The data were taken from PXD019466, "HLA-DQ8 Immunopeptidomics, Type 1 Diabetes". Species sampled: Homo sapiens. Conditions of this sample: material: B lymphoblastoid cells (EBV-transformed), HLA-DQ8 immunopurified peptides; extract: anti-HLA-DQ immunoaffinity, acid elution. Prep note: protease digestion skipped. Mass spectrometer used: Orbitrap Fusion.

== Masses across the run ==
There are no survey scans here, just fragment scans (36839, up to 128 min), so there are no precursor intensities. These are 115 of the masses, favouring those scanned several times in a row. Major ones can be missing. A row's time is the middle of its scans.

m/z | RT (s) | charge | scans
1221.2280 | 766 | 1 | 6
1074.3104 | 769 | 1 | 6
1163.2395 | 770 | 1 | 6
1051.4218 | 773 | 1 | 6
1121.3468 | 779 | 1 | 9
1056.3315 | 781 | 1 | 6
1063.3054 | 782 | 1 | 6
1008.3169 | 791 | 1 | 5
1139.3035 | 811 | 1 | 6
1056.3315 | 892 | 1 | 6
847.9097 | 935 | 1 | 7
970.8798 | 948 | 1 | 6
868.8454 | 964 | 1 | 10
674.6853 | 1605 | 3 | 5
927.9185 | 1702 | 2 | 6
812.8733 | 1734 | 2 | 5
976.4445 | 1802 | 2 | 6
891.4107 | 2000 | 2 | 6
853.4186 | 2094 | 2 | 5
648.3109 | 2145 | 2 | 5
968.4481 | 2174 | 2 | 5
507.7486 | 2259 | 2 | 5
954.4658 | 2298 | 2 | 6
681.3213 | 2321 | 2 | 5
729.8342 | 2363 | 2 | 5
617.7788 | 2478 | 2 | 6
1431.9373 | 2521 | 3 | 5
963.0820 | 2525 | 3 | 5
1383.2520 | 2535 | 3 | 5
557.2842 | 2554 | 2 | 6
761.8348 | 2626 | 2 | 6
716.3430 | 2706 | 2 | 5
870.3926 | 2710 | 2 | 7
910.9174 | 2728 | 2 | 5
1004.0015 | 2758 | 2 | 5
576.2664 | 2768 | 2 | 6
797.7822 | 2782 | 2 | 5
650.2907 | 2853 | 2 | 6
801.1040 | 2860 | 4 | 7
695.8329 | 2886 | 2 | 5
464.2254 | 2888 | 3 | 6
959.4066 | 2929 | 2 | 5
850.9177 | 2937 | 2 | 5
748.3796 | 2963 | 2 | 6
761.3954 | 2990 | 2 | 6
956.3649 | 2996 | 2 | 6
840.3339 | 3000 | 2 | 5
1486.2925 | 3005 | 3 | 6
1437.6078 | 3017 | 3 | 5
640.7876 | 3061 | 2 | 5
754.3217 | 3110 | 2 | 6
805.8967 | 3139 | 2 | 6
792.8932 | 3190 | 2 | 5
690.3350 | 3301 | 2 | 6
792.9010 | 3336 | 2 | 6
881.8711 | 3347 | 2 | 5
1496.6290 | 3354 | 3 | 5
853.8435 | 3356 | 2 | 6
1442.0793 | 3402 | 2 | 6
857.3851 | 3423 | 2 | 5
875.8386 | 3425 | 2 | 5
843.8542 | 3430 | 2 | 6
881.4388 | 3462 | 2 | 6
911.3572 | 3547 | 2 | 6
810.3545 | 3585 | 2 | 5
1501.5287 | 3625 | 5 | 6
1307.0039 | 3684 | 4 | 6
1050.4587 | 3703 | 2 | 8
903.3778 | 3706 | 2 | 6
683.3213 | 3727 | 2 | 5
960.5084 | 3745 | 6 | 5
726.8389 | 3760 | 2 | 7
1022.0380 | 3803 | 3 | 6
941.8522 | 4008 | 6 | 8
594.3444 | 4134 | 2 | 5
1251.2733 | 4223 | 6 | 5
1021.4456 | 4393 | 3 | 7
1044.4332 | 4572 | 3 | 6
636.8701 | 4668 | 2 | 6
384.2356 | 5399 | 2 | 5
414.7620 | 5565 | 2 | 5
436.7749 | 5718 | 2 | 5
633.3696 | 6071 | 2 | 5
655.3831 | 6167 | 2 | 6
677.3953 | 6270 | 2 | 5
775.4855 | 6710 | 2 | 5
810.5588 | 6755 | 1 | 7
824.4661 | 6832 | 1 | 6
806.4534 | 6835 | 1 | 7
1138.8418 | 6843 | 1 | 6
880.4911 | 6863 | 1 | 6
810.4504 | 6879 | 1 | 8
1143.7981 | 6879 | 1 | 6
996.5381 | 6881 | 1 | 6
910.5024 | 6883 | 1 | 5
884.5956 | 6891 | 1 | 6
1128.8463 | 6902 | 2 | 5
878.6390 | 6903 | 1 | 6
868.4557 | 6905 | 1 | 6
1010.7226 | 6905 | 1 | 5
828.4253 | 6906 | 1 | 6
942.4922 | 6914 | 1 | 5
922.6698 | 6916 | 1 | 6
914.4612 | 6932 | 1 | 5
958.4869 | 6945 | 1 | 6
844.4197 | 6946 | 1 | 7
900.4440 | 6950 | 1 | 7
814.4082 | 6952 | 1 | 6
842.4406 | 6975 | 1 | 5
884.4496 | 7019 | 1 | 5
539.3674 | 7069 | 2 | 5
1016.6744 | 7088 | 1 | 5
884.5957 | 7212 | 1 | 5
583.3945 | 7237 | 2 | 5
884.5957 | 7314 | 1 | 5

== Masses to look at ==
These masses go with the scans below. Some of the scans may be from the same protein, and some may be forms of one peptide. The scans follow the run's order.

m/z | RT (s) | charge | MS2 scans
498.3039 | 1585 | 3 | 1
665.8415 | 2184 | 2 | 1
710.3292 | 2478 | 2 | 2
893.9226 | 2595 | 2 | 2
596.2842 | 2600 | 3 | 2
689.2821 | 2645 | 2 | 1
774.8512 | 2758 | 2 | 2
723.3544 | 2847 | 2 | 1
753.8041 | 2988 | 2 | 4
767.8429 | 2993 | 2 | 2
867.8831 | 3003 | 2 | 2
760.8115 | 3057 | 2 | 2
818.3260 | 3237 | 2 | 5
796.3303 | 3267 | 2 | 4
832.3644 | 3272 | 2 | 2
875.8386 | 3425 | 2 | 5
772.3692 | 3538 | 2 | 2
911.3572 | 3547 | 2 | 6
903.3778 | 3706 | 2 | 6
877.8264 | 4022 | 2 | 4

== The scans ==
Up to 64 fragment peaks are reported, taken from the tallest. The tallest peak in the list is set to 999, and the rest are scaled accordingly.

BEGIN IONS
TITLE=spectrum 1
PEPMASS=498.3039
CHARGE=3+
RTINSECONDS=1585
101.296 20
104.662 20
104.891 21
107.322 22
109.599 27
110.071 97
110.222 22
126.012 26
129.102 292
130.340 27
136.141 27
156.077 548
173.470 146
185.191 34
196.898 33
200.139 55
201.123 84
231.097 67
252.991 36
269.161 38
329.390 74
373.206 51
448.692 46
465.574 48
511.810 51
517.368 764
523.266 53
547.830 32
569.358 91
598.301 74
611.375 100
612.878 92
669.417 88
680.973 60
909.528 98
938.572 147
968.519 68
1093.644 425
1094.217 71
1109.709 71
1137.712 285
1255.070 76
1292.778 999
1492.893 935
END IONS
Call: SIAKAIKARGEVIH, probability 99%
Ion assignments: 1292.778 y12, 1492.893 p, 156.077 y1, 1093.644 y10, 611.375 y11++, 909.528 y8, 110.071 Imm-H, 612.878 b12++, 669.417 b13++, 201.123 b2, 200.139 internal-AK, 511.810 y9++, 269.161 y2

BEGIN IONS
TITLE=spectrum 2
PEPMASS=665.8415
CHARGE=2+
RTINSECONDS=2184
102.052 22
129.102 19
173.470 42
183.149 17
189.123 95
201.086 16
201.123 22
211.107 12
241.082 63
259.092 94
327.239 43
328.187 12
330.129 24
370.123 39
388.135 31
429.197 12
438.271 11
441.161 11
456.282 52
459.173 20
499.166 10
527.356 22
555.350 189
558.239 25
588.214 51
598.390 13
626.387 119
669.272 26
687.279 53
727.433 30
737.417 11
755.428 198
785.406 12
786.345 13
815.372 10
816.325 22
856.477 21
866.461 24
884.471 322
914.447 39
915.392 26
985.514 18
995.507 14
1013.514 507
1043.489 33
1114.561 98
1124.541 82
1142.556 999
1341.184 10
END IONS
Call: KVVEVAEEEEVA, probability 99%
Ion assignments: 1142.556 b10, 1013.514 b9, 884.471 b8, 755.428 b7, 555.350 b5, 626.387 b6, 1114.561 a10, 189.123 y2, 259.092 internal-EE, 1124.541 b10-H2O, 241.082 internal-EE-H2O, 687.279 y6-H2O, 456.282 b4, 327.239 b3, 370.123 internal-EEE-H2O, 388.135 internal-EEE, 727.433 a7, 558.239 y5-H2O, 330.129 internal-AEE, 866.461 b8-H2O, 527.356 a5, 856.477 a8, 459.173 internal-AEEE, 985.514 a9, 201.086 internal-AE, 995.507 b9-H2O, 598.390 a6, 429.197 y4-H2O, 328.187 internal-VVE, 438.271 b4-H2O, 737.417 b7-H2O

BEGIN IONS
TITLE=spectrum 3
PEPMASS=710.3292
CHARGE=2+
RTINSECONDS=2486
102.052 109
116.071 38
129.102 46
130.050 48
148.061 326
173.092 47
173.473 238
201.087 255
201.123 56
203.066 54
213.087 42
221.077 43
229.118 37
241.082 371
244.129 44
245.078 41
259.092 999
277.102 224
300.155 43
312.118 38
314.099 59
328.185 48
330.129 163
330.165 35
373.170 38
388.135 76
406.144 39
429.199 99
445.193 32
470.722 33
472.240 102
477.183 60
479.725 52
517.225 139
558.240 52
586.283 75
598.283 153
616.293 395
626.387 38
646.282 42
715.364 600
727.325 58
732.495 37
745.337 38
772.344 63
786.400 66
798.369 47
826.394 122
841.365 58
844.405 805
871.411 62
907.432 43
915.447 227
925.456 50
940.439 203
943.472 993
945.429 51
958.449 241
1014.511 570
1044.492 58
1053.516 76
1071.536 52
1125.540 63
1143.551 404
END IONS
Call: GSEDKVVEVAEEE, probability 99%
Ion assignments: 259.092 y2-H2O, 943.472 b9, 844.405 b8, 715.364 b7, 1014.511 b10, 1143.551 b11, 616.293 b6, 148.061 y1, 201.087 internal-AE, 277.102 y2, 330.129 internal-AEE, 598.283 b6-H2O, 517.225 b5, 826.394 b8-H2O, 472.240 b9++, 429.199 internal-EVAE, 388.135 y3-H2O, 1125.540 b11-H2O, 477.183 y4, 201.123 internal-VE-CO, 558.240 y5-H2O, 925.456 b9-H2O, 130.050 y1-H2O, 328.185 internal-VVE, 173.092 internal-AE-CO, 244.129 internal-DK, 300.155 internal-EVA, 245.078 internal-ED, 406.144 y3, 373.170 internal-EDK, 312.118 internal-AEE-H2O, 229.118 internal-VE
Likely interfering peptide: ADKDGVADVSIEDS (2+, m/z 710.83): 221.077 y2, 586.283 b6, 772.344 b8, 871.411 b9, 958.449 b10, 1071.536 b11

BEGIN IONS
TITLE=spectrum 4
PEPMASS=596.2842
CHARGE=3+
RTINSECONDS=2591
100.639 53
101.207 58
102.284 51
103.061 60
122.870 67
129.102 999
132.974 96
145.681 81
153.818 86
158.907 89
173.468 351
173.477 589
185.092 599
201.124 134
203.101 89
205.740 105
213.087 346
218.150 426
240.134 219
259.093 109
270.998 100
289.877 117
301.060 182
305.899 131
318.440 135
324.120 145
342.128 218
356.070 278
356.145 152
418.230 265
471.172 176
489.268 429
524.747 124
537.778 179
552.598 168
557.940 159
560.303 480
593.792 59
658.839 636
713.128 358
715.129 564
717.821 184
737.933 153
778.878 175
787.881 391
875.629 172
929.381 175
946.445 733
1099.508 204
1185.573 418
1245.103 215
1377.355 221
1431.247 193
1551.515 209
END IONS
Call: DPEEIEKEEQAAAEKA, probability 99%
Ion assignments: 946.445 y9, 658.839 y12++, 185.092 a2, 560.303 y6, 489.268 y5, 218.150 y2, 1185.573 y11-H2O, 787.881 y14++, 213.087 b2, 418.230 y4, 342.128 b3, 537.778 y10++, 471.172 b4, 778.878 y14-H2O++, 557.940 y15+++, 356.145 internal-PEE, 324.120 b3-H2O, 201.124 y2-NH3, 259.093 internal-EE

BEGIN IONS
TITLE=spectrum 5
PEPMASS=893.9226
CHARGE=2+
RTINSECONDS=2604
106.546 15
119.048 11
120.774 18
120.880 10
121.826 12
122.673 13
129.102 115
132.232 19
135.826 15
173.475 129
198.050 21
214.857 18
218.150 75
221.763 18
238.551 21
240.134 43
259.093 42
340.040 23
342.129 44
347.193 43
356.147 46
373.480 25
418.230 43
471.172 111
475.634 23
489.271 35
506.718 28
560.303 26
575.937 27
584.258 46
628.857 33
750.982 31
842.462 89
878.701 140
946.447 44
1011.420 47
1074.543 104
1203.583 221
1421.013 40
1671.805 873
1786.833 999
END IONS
Same neutral mass as scan 4, at another charge and at about the same time. Shared peaks include scan 4's b3, b4, y2, y4, y5, y6 and y9.
Call: DPEEIEKEEQAAAEKA, probability 99%
Ion assignments: 1786.833 p, 1671.805 y15, 1203.583 y11, 471.172 b4, 1074.543 y10, 218.150 y2, 356.147 internal-PEE, 584.258 b5, 946.447 y9, 342.129 b3, 418.230 y4, 347.193 y3, 259.093 internal-EE, 489.271 y5, 560.303 y6

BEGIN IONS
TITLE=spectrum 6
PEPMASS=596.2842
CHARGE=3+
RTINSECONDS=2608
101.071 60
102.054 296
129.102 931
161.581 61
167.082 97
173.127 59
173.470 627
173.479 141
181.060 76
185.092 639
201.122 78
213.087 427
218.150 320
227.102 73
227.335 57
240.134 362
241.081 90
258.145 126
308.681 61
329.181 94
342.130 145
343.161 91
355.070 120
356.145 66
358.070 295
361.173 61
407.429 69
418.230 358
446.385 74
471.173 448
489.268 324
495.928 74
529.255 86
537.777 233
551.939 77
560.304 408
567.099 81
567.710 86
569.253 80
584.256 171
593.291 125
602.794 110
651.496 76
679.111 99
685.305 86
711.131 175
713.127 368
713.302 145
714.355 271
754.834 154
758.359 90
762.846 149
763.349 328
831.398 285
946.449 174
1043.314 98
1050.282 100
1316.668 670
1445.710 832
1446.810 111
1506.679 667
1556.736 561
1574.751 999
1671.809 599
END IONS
Same precursor as scan 4 and at about the same time. Shared peaks include scan 4's b3, b4, y2, y4, y5, y6, y9 and y10++.
Call: DPEEIEKEEQAAAEKA, probability 99%
Ion assignments: 1574.751 y14, 1445.710 y13, 1316.668 y12, 185.092 a2, 1671.809 y15, 1556.736 y14-H2O, 471.173 b4, 213.087 b2, 560.304 y6, 240.134 internal-EK-H2O, 418.230 y4, 489.268 y5, 218.150 y2, 102.054 Imm-E, 714.355 y13-H2O++, 537.777 y10++, 946.449 y9, 584.256 b5, 713.302 b6, 342.130 b3, 258.145 internal-EK, 593.291 y11-H2O++, 329.181 y3-H2O, 343.161 internal-AAAE, 685.305 b12++, 201.122 y2-NH3, 227.102 internal-PE, 356.145 internal-PEE, 101.071 Imm-Q

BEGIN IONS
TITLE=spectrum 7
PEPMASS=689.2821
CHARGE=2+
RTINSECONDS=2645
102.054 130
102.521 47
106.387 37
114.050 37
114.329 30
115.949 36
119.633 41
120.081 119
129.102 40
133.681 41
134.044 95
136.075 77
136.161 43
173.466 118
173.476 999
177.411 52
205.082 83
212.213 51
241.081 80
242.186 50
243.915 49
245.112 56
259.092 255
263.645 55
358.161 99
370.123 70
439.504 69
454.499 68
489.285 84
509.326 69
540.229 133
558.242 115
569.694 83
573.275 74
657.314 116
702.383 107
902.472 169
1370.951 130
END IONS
Call: EEVAEVEEEEAD, probability 99%
Ion assignments: 259.092 b2, 540.229 b5-H2O, 102.054 a1, 657.314 b6, 558.242 b5, 358.161 b3, 134.044 y1, 205.082 y2, 241.081 b2-H2O

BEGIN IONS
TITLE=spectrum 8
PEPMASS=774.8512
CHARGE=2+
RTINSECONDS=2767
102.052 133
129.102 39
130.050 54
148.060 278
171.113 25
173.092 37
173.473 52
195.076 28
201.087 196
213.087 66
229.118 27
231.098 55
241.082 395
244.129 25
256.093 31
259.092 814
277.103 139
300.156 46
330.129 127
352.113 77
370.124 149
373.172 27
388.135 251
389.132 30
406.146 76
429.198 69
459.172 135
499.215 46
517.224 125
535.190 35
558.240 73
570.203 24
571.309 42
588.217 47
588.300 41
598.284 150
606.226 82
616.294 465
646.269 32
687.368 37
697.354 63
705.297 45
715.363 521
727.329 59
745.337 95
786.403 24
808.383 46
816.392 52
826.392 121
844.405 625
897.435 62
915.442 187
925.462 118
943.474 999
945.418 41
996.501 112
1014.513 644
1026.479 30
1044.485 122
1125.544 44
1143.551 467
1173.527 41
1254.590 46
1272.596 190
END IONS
Against scan 3, the neutral mass is about 129.04 Da heavier. Recurring here: that scan's b7, b8, b9, b10, b11, y1, y2 and y3. Moved by the same mass: scan 3's y4 to 606.226 (y5 here).
Call: GSEDKVVEVAEEEE, probability 99%
Ion assignments: 943.474 b9, 259.092 y2-H2O, 1014.513 b10, 844.405 b8, 715.363 b7, 1143.551 b11, 616.294 b6, 148.060 y1, 388.135 y3-H2O, 201.087 internal-AE, 1272.596 b12, 598.284 b6-H2O, 277.103 y2, 459.172 internal-AEEE, 330.129 internal-AEE, 517.224 b5, 826.392 b8-H2O, 925.462 b9-H2O, 996.501 b10-H2O, 606.226 y5, 406.146 y3, 429.198 internal-EVAE, 697.354 b7-H2O, 130.050 y1-H2O, 588.217 y5-H2O, 300.156 internal-EVA, 1254.590 b12-H2O, 499.215 b5-H2O, 705.297 y6, 1125.544 b11-H2O, 588.300 a6, 687.368 a7, 173.092 internal-AE-CO, 535.190 y4, 256.093 b3-H2O, 389.132 b4, 229.118 internal-VE, 373.172 internal-EDK, 244.129 internal-DK, 171.113 internal-VA

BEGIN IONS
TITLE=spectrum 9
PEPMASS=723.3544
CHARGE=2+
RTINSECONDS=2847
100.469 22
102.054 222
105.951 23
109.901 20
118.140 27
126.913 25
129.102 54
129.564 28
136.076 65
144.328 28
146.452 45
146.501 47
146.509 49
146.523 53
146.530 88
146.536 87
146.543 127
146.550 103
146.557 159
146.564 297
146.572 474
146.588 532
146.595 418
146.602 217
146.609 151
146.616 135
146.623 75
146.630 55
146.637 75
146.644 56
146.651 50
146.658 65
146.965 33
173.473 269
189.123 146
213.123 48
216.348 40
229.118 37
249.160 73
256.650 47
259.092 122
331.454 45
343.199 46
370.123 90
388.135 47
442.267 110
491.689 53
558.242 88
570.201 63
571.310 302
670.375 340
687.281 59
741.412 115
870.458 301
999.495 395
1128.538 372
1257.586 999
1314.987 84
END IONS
Against scan 2, the neutral mass is about 115.03 Da heavier. Recurring here: that scan's y2. Shifted by that mass: that scan's b3 to 442.267 (b4 here), b4 to 571.310 (b5 here), b5 to 670.375 (b6 here), b6 to 741.412 (b7 here), b7 to 870.458 (b8 here).
Call: DKVVEVAEEEEVA, probability 99%
Ion assignments: 1257.586 b11, 999.495 b9, 1128.538 b10, 670.375 b6, 571.310 b5, 870.458 b8, 102.054 Imm-E, 189.123 y2, 741.412 b7, 442.267 b4, 370.123 internal-EEE-H2O, 558.242 y5-H2O, 687.281 y6-H2O, 388.135 internal-EEE, 343.199 b3

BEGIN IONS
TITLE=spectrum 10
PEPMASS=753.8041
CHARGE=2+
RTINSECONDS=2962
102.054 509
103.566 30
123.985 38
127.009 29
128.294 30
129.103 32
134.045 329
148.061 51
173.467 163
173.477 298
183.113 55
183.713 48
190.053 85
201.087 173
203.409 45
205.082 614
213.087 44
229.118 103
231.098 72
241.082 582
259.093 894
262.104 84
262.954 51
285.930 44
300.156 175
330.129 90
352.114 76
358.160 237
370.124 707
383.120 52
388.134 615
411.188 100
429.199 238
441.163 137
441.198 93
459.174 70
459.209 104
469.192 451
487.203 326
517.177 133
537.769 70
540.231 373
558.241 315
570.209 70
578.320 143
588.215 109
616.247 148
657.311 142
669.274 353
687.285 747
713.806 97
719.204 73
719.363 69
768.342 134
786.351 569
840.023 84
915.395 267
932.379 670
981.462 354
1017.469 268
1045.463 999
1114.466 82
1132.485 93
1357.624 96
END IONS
Compared with scan 7, the neutral mass is about 129.04 Da heavier. Recurring here: that scan's b2, y1 and y2. Moved by the same mass: that scan's b3 to 487.203 (b4 here), b5 to 687.285 (b6 here), b6 to 786.351 (b7 here).
Call: EEEVAEVEEEEAD, probability 99%
Ion assignments: 259.093 b2, 687.285 b6, 370.124 b3-H2O, 388.134 b3, 205.082 y2, 241.082 b2-H2O, 786.351 b7, 102.054 a1, 469.192 b4-H2O, 540.231 b5-H2O, 669.274 b6-H2O, 134.045 y1, 487.203 b4, 558.241 b5, 915.395 b8, 429.199 internal-EEVA, 358.160 internal-EEV, 300.156 internal-EVA, 201.087 internal-AE, 768.342 b7-H2O, 517.177 internal-EEEE, 459.209 a4, 229.118 internal-EV, 330.129 internal-EEA, 231.098 a2, 459.174 internal-EEEA

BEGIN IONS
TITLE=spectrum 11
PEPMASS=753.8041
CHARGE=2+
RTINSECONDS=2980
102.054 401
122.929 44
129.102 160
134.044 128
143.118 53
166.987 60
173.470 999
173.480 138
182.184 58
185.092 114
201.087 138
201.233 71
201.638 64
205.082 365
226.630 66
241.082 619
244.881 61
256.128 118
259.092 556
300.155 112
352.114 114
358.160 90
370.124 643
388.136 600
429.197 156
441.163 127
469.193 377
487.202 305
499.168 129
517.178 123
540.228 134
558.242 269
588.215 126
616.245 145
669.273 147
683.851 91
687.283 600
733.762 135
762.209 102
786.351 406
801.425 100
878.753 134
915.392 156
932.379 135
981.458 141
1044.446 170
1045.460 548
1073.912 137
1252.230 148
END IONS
The same precursor as scan 10 and at about the same time. Recurring here: scan 10's b3, b4, b5, b6, b7, b8, y1 and y2.
Call: EEEVAEVEEEEAD, probability 99%
Ion assignments: 370.124 b3-H2O, 241.082 b2-H2O, 388.136 b3, 687.283 b6, 259.092 b2, 786.351 b7, 102.054 a1, 469.193 b4-H2O, 205.082 y2, 487.202 b4, 558.242 b5, 429.197 internal-EEVA, 915.392 b8, 669.273 b6-H2O, 201.087 internal-AE, 540.228 b5-H2O, 134.044 y1, 517.178 internal-EEEE, 300.155 internal-EVA, 358.160 internal-EEV

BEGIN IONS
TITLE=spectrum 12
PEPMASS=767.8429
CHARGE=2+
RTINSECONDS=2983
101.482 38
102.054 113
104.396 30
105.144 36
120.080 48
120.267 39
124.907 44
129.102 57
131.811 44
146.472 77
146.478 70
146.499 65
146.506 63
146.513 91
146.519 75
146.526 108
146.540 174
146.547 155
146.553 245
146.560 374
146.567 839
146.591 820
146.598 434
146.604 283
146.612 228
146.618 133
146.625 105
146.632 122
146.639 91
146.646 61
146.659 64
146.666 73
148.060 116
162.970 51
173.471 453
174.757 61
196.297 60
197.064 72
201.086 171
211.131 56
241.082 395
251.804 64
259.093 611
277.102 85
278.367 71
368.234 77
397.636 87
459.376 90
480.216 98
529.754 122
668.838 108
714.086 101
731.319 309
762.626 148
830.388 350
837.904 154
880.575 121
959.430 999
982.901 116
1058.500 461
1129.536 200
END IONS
Relative to scan 3, this peptide measures about 115.03 Da heavier. Shared peaks include that scan's y1 and y2. Shifted by that mass, divided by the ion's charge: scan 3's b6 to 731.319 (b7 here), b7 to 830.388 (b8 here), b8 to 959.430 (b9 here), b9 to 1058.500 (b10 here), b9++ to 529.754 (b10++ here).
Call: DGSEDKVVEVAEEE, probability 99%
Ion assignments: 959.430 b9, 259.093 y2-H2O, 1058.500 b10, 830.388 b8, 731.319 b7, 1129.536 b11, 529.754 b10++, 148.060 y1, 102.054 Imm-E, 480.216 b9++, 277.102 y2

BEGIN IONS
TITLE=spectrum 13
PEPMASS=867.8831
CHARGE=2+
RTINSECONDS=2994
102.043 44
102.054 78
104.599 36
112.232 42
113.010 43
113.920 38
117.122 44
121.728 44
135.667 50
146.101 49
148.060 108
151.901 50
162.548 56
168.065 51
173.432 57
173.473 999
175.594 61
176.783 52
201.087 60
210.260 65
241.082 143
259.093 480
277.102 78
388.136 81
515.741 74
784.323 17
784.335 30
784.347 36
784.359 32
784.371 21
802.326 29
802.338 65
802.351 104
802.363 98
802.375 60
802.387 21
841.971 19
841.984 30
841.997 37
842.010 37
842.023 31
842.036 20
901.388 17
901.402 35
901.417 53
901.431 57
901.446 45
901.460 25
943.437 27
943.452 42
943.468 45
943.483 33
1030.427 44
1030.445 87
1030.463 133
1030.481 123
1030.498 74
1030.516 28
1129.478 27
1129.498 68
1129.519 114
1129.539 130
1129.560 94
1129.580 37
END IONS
Relative to scan 8, the neutral mass is about 186.06 Da heavier. The peaks in common include that scan's y1 and y2. Moved by the same mass: scan 8's b6 to 802.363 (b8 here), b7 to 901.431 (b9 here), b8 to 1030.463 (b10 here), b9 to 1129.539 (b11 here).
Call: ADGSEDKVVEVAEEEE, probability 90%
Ion assignments: 259.093 y2-H2O, 1030.463 b10, 1129.539 b11, 148.060 y1, 802.363 b8, 388.136 y3-H2O, 277.102 y2, 102.054 Imm-E, 515.741 b10++, 901.431 b9, 784.347 b8-H2O

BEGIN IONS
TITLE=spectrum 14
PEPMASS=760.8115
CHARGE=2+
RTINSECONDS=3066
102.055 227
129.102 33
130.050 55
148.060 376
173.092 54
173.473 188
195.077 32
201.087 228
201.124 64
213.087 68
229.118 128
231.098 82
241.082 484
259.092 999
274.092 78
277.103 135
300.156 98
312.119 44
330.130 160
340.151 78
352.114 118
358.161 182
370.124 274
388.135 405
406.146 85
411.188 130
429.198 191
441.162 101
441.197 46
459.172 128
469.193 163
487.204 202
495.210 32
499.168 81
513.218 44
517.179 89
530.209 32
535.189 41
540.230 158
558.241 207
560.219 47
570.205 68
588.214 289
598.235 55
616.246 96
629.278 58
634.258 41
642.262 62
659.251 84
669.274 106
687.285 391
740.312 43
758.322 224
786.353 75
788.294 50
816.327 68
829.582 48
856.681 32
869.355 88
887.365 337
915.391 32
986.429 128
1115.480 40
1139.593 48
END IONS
Call: AEEEEVAEVEEEE, probability 99%
Ion assignments: 259.092 y2-H2O, 388.135 y3-H2O, 687.285 b6, 148.060 y1, 887.365 b8, 588.214 b5, 201.087 b2, 102.055 Imm-E, 758.322 b7, 487.204 internal-EEEV, 429.198 internal-EEVA, 358.161 internal-EEV, 330.130 b3, 277.103 y2, 459.172 b4, 986.429 b9, 229.118 internal-EV, 669.274 b6-H2O, 441.162 b4-H2O, 300.156 internal-EVA, 616.246 y5-H2O, 517.179 y4-H2O, 869.355 b8-H2O, 406.146 y3, 340.151 internal-EEV-H2O, 816.327 y7-H2O, 570.205 b5-H2O, 201.124 internal-EV-CO, 130.050 y1-H2O, 173.092 a2, 560.219 a5, 312.119 b3-H2O, 740.312 b7-H2O, 634.258 y5, 535.189 y4, 1115.480 b10, 915.391 y8-H2O

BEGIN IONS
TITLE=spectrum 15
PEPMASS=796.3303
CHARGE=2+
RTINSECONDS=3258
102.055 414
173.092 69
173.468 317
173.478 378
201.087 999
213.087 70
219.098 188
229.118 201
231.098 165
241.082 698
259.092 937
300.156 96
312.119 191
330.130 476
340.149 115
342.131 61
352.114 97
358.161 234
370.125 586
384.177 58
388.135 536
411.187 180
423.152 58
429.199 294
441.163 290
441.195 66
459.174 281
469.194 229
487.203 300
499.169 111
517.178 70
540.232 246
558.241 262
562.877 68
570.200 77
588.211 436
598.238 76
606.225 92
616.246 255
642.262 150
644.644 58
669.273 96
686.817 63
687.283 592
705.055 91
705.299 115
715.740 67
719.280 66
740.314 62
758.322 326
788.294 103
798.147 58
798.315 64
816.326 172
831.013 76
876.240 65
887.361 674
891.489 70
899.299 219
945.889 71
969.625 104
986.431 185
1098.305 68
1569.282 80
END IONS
Against scan 14, this peptide measures about 71.04 Da heavier. The peaks in common include that scan's b2, b3, b4, b5, b6, b7, b8 and b9. Shifted by that mass: that scan's y1 to 219.098 (y2 here), y4 to 606.225 (y5 here), y5 to 705.299 (y6 here).
Call: AEEEEVAEVEEEEA, probability 99%
Ion assignments: 201.087 b2, 887.361 b8, 687.283 b6, 370.125 internal-EEE-H2O, 388.135 internal-EEE, 330.130 b3, 588.211 b5, 102.055 Imm-E, 758.322 b7, 487.203 internal-EEEV, 429.199 internal-EEVA, 441.163 b4-H2O, 459.174 b4, 358.161 internal-EEV, 312.119 b3-H2O, 219.098 y2, 986.431 b9, 816.326 y7-H2O, 705.299 y6, 340.149 internal-EEV-H2O, 300.156 internal-EVA, 669.273 b6-H2O, 606.225 y5, 570.200 b5-H2O, 517.178 internal-EEEE, 173.092 a2, 740.314 b7-H2O

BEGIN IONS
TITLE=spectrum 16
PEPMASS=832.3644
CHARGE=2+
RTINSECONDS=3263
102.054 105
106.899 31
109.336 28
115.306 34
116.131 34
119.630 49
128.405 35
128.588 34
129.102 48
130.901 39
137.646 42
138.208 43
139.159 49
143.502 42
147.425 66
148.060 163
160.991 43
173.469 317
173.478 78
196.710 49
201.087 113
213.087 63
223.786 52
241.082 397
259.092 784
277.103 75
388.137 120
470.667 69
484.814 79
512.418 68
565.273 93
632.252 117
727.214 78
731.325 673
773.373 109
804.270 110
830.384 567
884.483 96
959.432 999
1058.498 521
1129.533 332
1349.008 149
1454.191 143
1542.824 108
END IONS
Relative to scan 13, the neutral mass is about 71.04 Da lighter. Shared peaks include that scan's y1 and y2. Moved by the same mass: that scan's b8 to 731.325 (b7 here), b9 to 830.384 (b8 here), b10 to 959.432 (b9 here), b11 to 1058.498 (b10 here).
Call: DGSEDKVVEVAEEEE, probability 99%
Ion assignments: 959.432 b9, 259.092 y2-H2O, 731.325 b7, 830.384 b8, 1058.498 b10, 1129.533 b11, 148.060 y1, 388.137 y3-H2O, 632.252 b6, 201.087 internal-AE, 102.054 Imm-E, 565.273 b11++, 277.103 y2

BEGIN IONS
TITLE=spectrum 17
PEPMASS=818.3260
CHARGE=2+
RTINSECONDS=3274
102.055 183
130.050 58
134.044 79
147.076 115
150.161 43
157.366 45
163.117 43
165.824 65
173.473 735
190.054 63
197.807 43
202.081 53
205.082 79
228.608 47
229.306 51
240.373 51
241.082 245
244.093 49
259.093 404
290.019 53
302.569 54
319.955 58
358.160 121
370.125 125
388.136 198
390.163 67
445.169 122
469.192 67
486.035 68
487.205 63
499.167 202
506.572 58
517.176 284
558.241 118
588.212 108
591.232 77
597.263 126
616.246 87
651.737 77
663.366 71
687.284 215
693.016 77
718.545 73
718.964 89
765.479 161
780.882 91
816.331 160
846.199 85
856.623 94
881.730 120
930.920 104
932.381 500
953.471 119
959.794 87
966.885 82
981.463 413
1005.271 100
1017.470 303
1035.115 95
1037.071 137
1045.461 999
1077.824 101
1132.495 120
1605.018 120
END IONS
Relative to scan 10, this peptide measures about 129.04 Da heavier. Shared peaks include scan 10's b2, b3, y1 and y2. Moved by the same mass: scan 10's b4 to 616.246 (b5 here), b5 to 687.284 (b6 here), b6 to 816.331 (b7 here).
Call: EEEEVAEVEEEEAD, probability 99%
Ion assignments: 259.093 b2, 517.176 b4, 241.082 b2-H2O, 687.284 b6, 499.167 b4-H2O, 388.136 b3, 102.055 a1, 816.331 b7, 370.125 b3-H2O, 358.160 internal-EEV, 616.246 b5, 134.044 y1, 205.082 y2, 487.205 internal-EEEV

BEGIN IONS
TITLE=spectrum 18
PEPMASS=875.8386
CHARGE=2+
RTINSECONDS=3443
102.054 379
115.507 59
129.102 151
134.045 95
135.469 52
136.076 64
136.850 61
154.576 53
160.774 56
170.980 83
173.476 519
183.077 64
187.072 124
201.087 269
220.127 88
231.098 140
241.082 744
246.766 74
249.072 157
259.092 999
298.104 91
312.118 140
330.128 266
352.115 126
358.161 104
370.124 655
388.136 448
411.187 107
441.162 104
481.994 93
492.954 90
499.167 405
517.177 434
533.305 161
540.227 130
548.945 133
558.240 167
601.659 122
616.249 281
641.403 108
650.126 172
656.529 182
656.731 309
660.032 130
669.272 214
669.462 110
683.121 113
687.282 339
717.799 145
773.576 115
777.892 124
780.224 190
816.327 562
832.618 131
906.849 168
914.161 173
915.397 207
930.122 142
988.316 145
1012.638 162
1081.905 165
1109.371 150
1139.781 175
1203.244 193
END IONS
Relative to scan 17, the neutral mass is about 115.03 Da heavier. The peaks in common include that scan's b2, b3, b4, b5, b6, b7 and y1.
Call: EEEEVAEVEEEEADD, probability 99%
Ion assignments: 259.092 b2, 241.082 b2-H2O, 370.124 b3-H2O, 816.327 b7, 388.136 b3, 517.177 b4, 499.167 b4-H2O, 102.054 a1, 687.282 b6, 616.249 b5, 201.087 internal-AE, 330.128 internal-EEA, 669.272 b6-H2O, 915.397 b8, 249.072 y2, 231.098 a2, 312.118 internal-EEA-H2O, 187.072 internal-AD, 358.161 internal-EEV, 134.045 y1, 183.077 internal-AE-H2O

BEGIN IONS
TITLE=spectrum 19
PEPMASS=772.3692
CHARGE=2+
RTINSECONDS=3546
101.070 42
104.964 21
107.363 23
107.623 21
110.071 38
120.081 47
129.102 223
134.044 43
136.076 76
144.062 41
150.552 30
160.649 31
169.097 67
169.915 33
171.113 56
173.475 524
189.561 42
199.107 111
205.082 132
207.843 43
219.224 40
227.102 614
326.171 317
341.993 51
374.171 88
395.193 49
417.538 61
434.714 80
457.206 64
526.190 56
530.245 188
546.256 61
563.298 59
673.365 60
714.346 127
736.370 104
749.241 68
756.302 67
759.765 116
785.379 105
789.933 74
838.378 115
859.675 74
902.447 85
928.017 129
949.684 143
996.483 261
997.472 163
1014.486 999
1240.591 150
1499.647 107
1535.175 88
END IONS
Call: APAPEFTATQPEVAD, probability 99%
Ion assignments: 1014.486 b10, 326.171 internal-PEV, 996.483 b10-H2O, 530.245 y5, 997.472 b10-NH3, 1240.591 b12, 205.082 y2, 714.346 b7, 785.379 b8, 374.171 internal-PEF, 169.097 b2, 546.256 internal-PEFTA, 395.193 internal-PAPE, 120.081 Imm-F, 134.044 y1, 101.070 Imm-Q

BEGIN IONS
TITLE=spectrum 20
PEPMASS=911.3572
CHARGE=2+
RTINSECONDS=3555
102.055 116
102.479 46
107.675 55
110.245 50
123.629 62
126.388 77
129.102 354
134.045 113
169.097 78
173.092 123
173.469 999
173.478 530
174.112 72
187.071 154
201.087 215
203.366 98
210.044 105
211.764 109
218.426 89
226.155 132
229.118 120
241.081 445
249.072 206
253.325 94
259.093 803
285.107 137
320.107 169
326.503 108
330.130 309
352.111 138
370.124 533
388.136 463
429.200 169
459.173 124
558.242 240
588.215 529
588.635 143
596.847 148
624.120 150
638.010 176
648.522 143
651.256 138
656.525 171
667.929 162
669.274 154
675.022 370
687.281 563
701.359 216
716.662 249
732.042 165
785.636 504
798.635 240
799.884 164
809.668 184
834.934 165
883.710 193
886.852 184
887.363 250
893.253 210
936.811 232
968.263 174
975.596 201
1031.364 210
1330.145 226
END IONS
Against scan 18, this peptide measures about 71.04 Da heavier. Shared peaks include scan 18's y1 and y2. Shifted by that mass: scan 18's b2 to 330.130 (b3 here), b3 to 459.173 (b4 here), b4 to 588.215 (b5 here), b5 to 687.281 (b6 here), b7 to 887.363 (b8 here).
Call: AEEEEVAEVEEEEADD, probability 99%
Ion assignments: 687.281 b6, 588.215 b5, 330.130 b3, 887.363 b8, 201.087 b2, 249.072 y2, 320.107 y3, 669.274 b6-H2O, 459.173 b4, 173.092 a2, 102.055 Imm-E, 134.045 y1

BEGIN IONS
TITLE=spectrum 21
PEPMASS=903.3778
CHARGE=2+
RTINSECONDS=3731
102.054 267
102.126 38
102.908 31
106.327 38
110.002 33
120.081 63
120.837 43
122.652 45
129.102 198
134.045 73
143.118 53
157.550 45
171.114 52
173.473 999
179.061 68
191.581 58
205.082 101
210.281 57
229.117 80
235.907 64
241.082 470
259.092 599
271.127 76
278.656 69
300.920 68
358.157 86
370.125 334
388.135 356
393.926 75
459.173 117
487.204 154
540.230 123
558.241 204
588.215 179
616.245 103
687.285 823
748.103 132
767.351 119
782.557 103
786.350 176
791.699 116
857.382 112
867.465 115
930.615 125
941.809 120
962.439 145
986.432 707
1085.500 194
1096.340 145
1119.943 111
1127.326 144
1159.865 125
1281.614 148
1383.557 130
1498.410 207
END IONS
Relative to scan 17, this peptide measures about 170.10 Da heavier. Shared peaks include scan 17's y1 and y2. Shifted by that mass: scan 17's b3 to 558.241 (b5 here), b4 to 687.285 (b6 here), b5 to 786.350 (b7 here), b6 to 857.382 (b8 here), b7 to 986.432 (b9 here).
Call: VAEEEEVAEVEEEEAD, probability 99%
Ion assignments: 687.285 b6, 986.432 b9, 388.135 internal-EEE, 370.125 internal-EEE-H2O, 102.054 Imm-E, 558.241 b5, 1085.500 b10, 786.350 b7, 487.204 internal-EEEV, 540.230 b5-H2O, 459.173 internal-AEEE, 857.382 b8, 205.082 y2, 134.045 y1, 143.118 a2, 171.114 b2

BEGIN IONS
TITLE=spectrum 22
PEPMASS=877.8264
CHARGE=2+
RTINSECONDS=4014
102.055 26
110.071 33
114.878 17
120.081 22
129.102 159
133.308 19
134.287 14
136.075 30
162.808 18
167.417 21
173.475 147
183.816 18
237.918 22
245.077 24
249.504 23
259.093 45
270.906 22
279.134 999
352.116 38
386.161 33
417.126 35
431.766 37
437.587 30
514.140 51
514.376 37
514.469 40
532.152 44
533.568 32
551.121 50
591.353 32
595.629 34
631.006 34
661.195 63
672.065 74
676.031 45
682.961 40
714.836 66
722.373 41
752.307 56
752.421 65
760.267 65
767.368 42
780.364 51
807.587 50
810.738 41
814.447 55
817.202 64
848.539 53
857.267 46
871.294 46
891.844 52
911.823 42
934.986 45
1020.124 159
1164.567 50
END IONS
Call: DEDGDEVEEEAEEPY, probability 90%
Ion assignments: 279.134 y2, 760.267 b7, 661.195 b6, 514.140 b5-H2O, 871.294 b8-H2O, 532.152 b5, 417.126 b4, 136.075 Imm-Y, 102.055 Imm-E, 245.077 b2

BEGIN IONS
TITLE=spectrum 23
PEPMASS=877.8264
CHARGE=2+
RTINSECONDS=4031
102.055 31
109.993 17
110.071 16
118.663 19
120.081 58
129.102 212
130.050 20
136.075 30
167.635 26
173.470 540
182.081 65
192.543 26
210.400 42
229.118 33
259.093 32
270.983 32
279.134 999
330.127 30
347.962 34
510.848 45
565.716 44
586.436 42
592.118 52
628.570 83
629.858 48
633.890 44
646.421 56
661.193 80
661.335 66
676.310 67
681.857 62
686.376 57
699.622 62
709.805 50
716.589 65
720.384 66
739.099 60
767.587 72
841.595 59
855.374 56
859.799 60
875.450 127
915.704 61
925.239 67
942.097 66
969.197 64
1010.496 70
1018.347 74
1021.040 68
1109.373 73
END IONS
Call: DEDGDEVEEEAEEPY, probability 90%
Ion assignments: 279.134 y2, 661.193 b6, 1018.347 b9, 182.081 y1, 102.055 Imm-E, 330.127 internal-EEA, 136.075 Imm-Y

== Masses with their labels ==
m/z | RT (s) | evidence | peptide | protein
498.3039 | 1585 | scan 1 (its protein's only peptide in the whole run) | SIAKAIKARGEVIH | STX11 (rests on one peptide)
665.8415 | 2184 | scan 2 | KVVEVAEEEEVA | APP
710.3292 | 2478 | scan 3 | GSEDKVVEVAEEE | APP
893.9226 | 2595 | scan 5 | DPEEIEKEEQAAAEKA | RPSA (or a close relative)
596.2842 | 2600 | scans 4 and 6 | DPEEIEKEEQAAAEKA | RPSA (or a close relative)
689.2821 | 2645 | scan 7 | EEVAEVEEEEAD | APP
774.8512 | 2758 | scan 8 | GSEDKVVEVAEEEE | APP
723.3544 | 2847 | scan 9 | DKVVEVAEEEEVA | APP
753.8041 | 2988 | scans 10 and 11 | EEEVAEVEEEEAD | APP
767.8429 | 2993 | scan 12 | DGSEDKVVEVAEEE | APP
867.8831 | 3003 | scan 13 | ADGSEDKVVEVAEEEE | APP
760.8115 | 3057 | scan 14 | AEEEEVAEVEEEE | APP
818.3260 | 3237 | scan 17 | EEEEVAEVEEEEAD | APP
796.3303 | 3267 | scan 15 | AEEEEVAEVEEEEA | APP
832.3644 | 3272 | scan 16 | DGSEDKVVEVAEEEE | APP
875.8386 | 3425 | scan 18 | EEEEVAEVEEEEADD | APP
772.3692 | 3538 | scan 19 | APAPEFTATQPEVAD | RPSA
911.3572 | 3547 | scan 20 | AEEEEVAEVEEEEADD | APP
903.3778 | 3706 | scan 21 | VAEEEEVAEVEEEEAD | APP
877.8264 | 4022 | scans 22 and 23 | DEDGDEVEEEAEEPY | APP

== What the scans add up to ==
- Scans 2, 3, 7, 8, 9, 10, 11, 12, 13, 14, 15, 16, 17, 18, 20, 21, 22 and 23: 16 peptides of Amyloid-beta precursor protein (APP, P05067). These scans cover residues 218-244 and 248-262 of its 770 residues.
- Scans 4, 5, 6 and 19: 2 peptides of Small ribosomal subunit protein uS2 (RPSA, P08865). These scans cover residues 206-221 and 233-247 of its 295 residues. 1 of the peptides could also come from a close relative.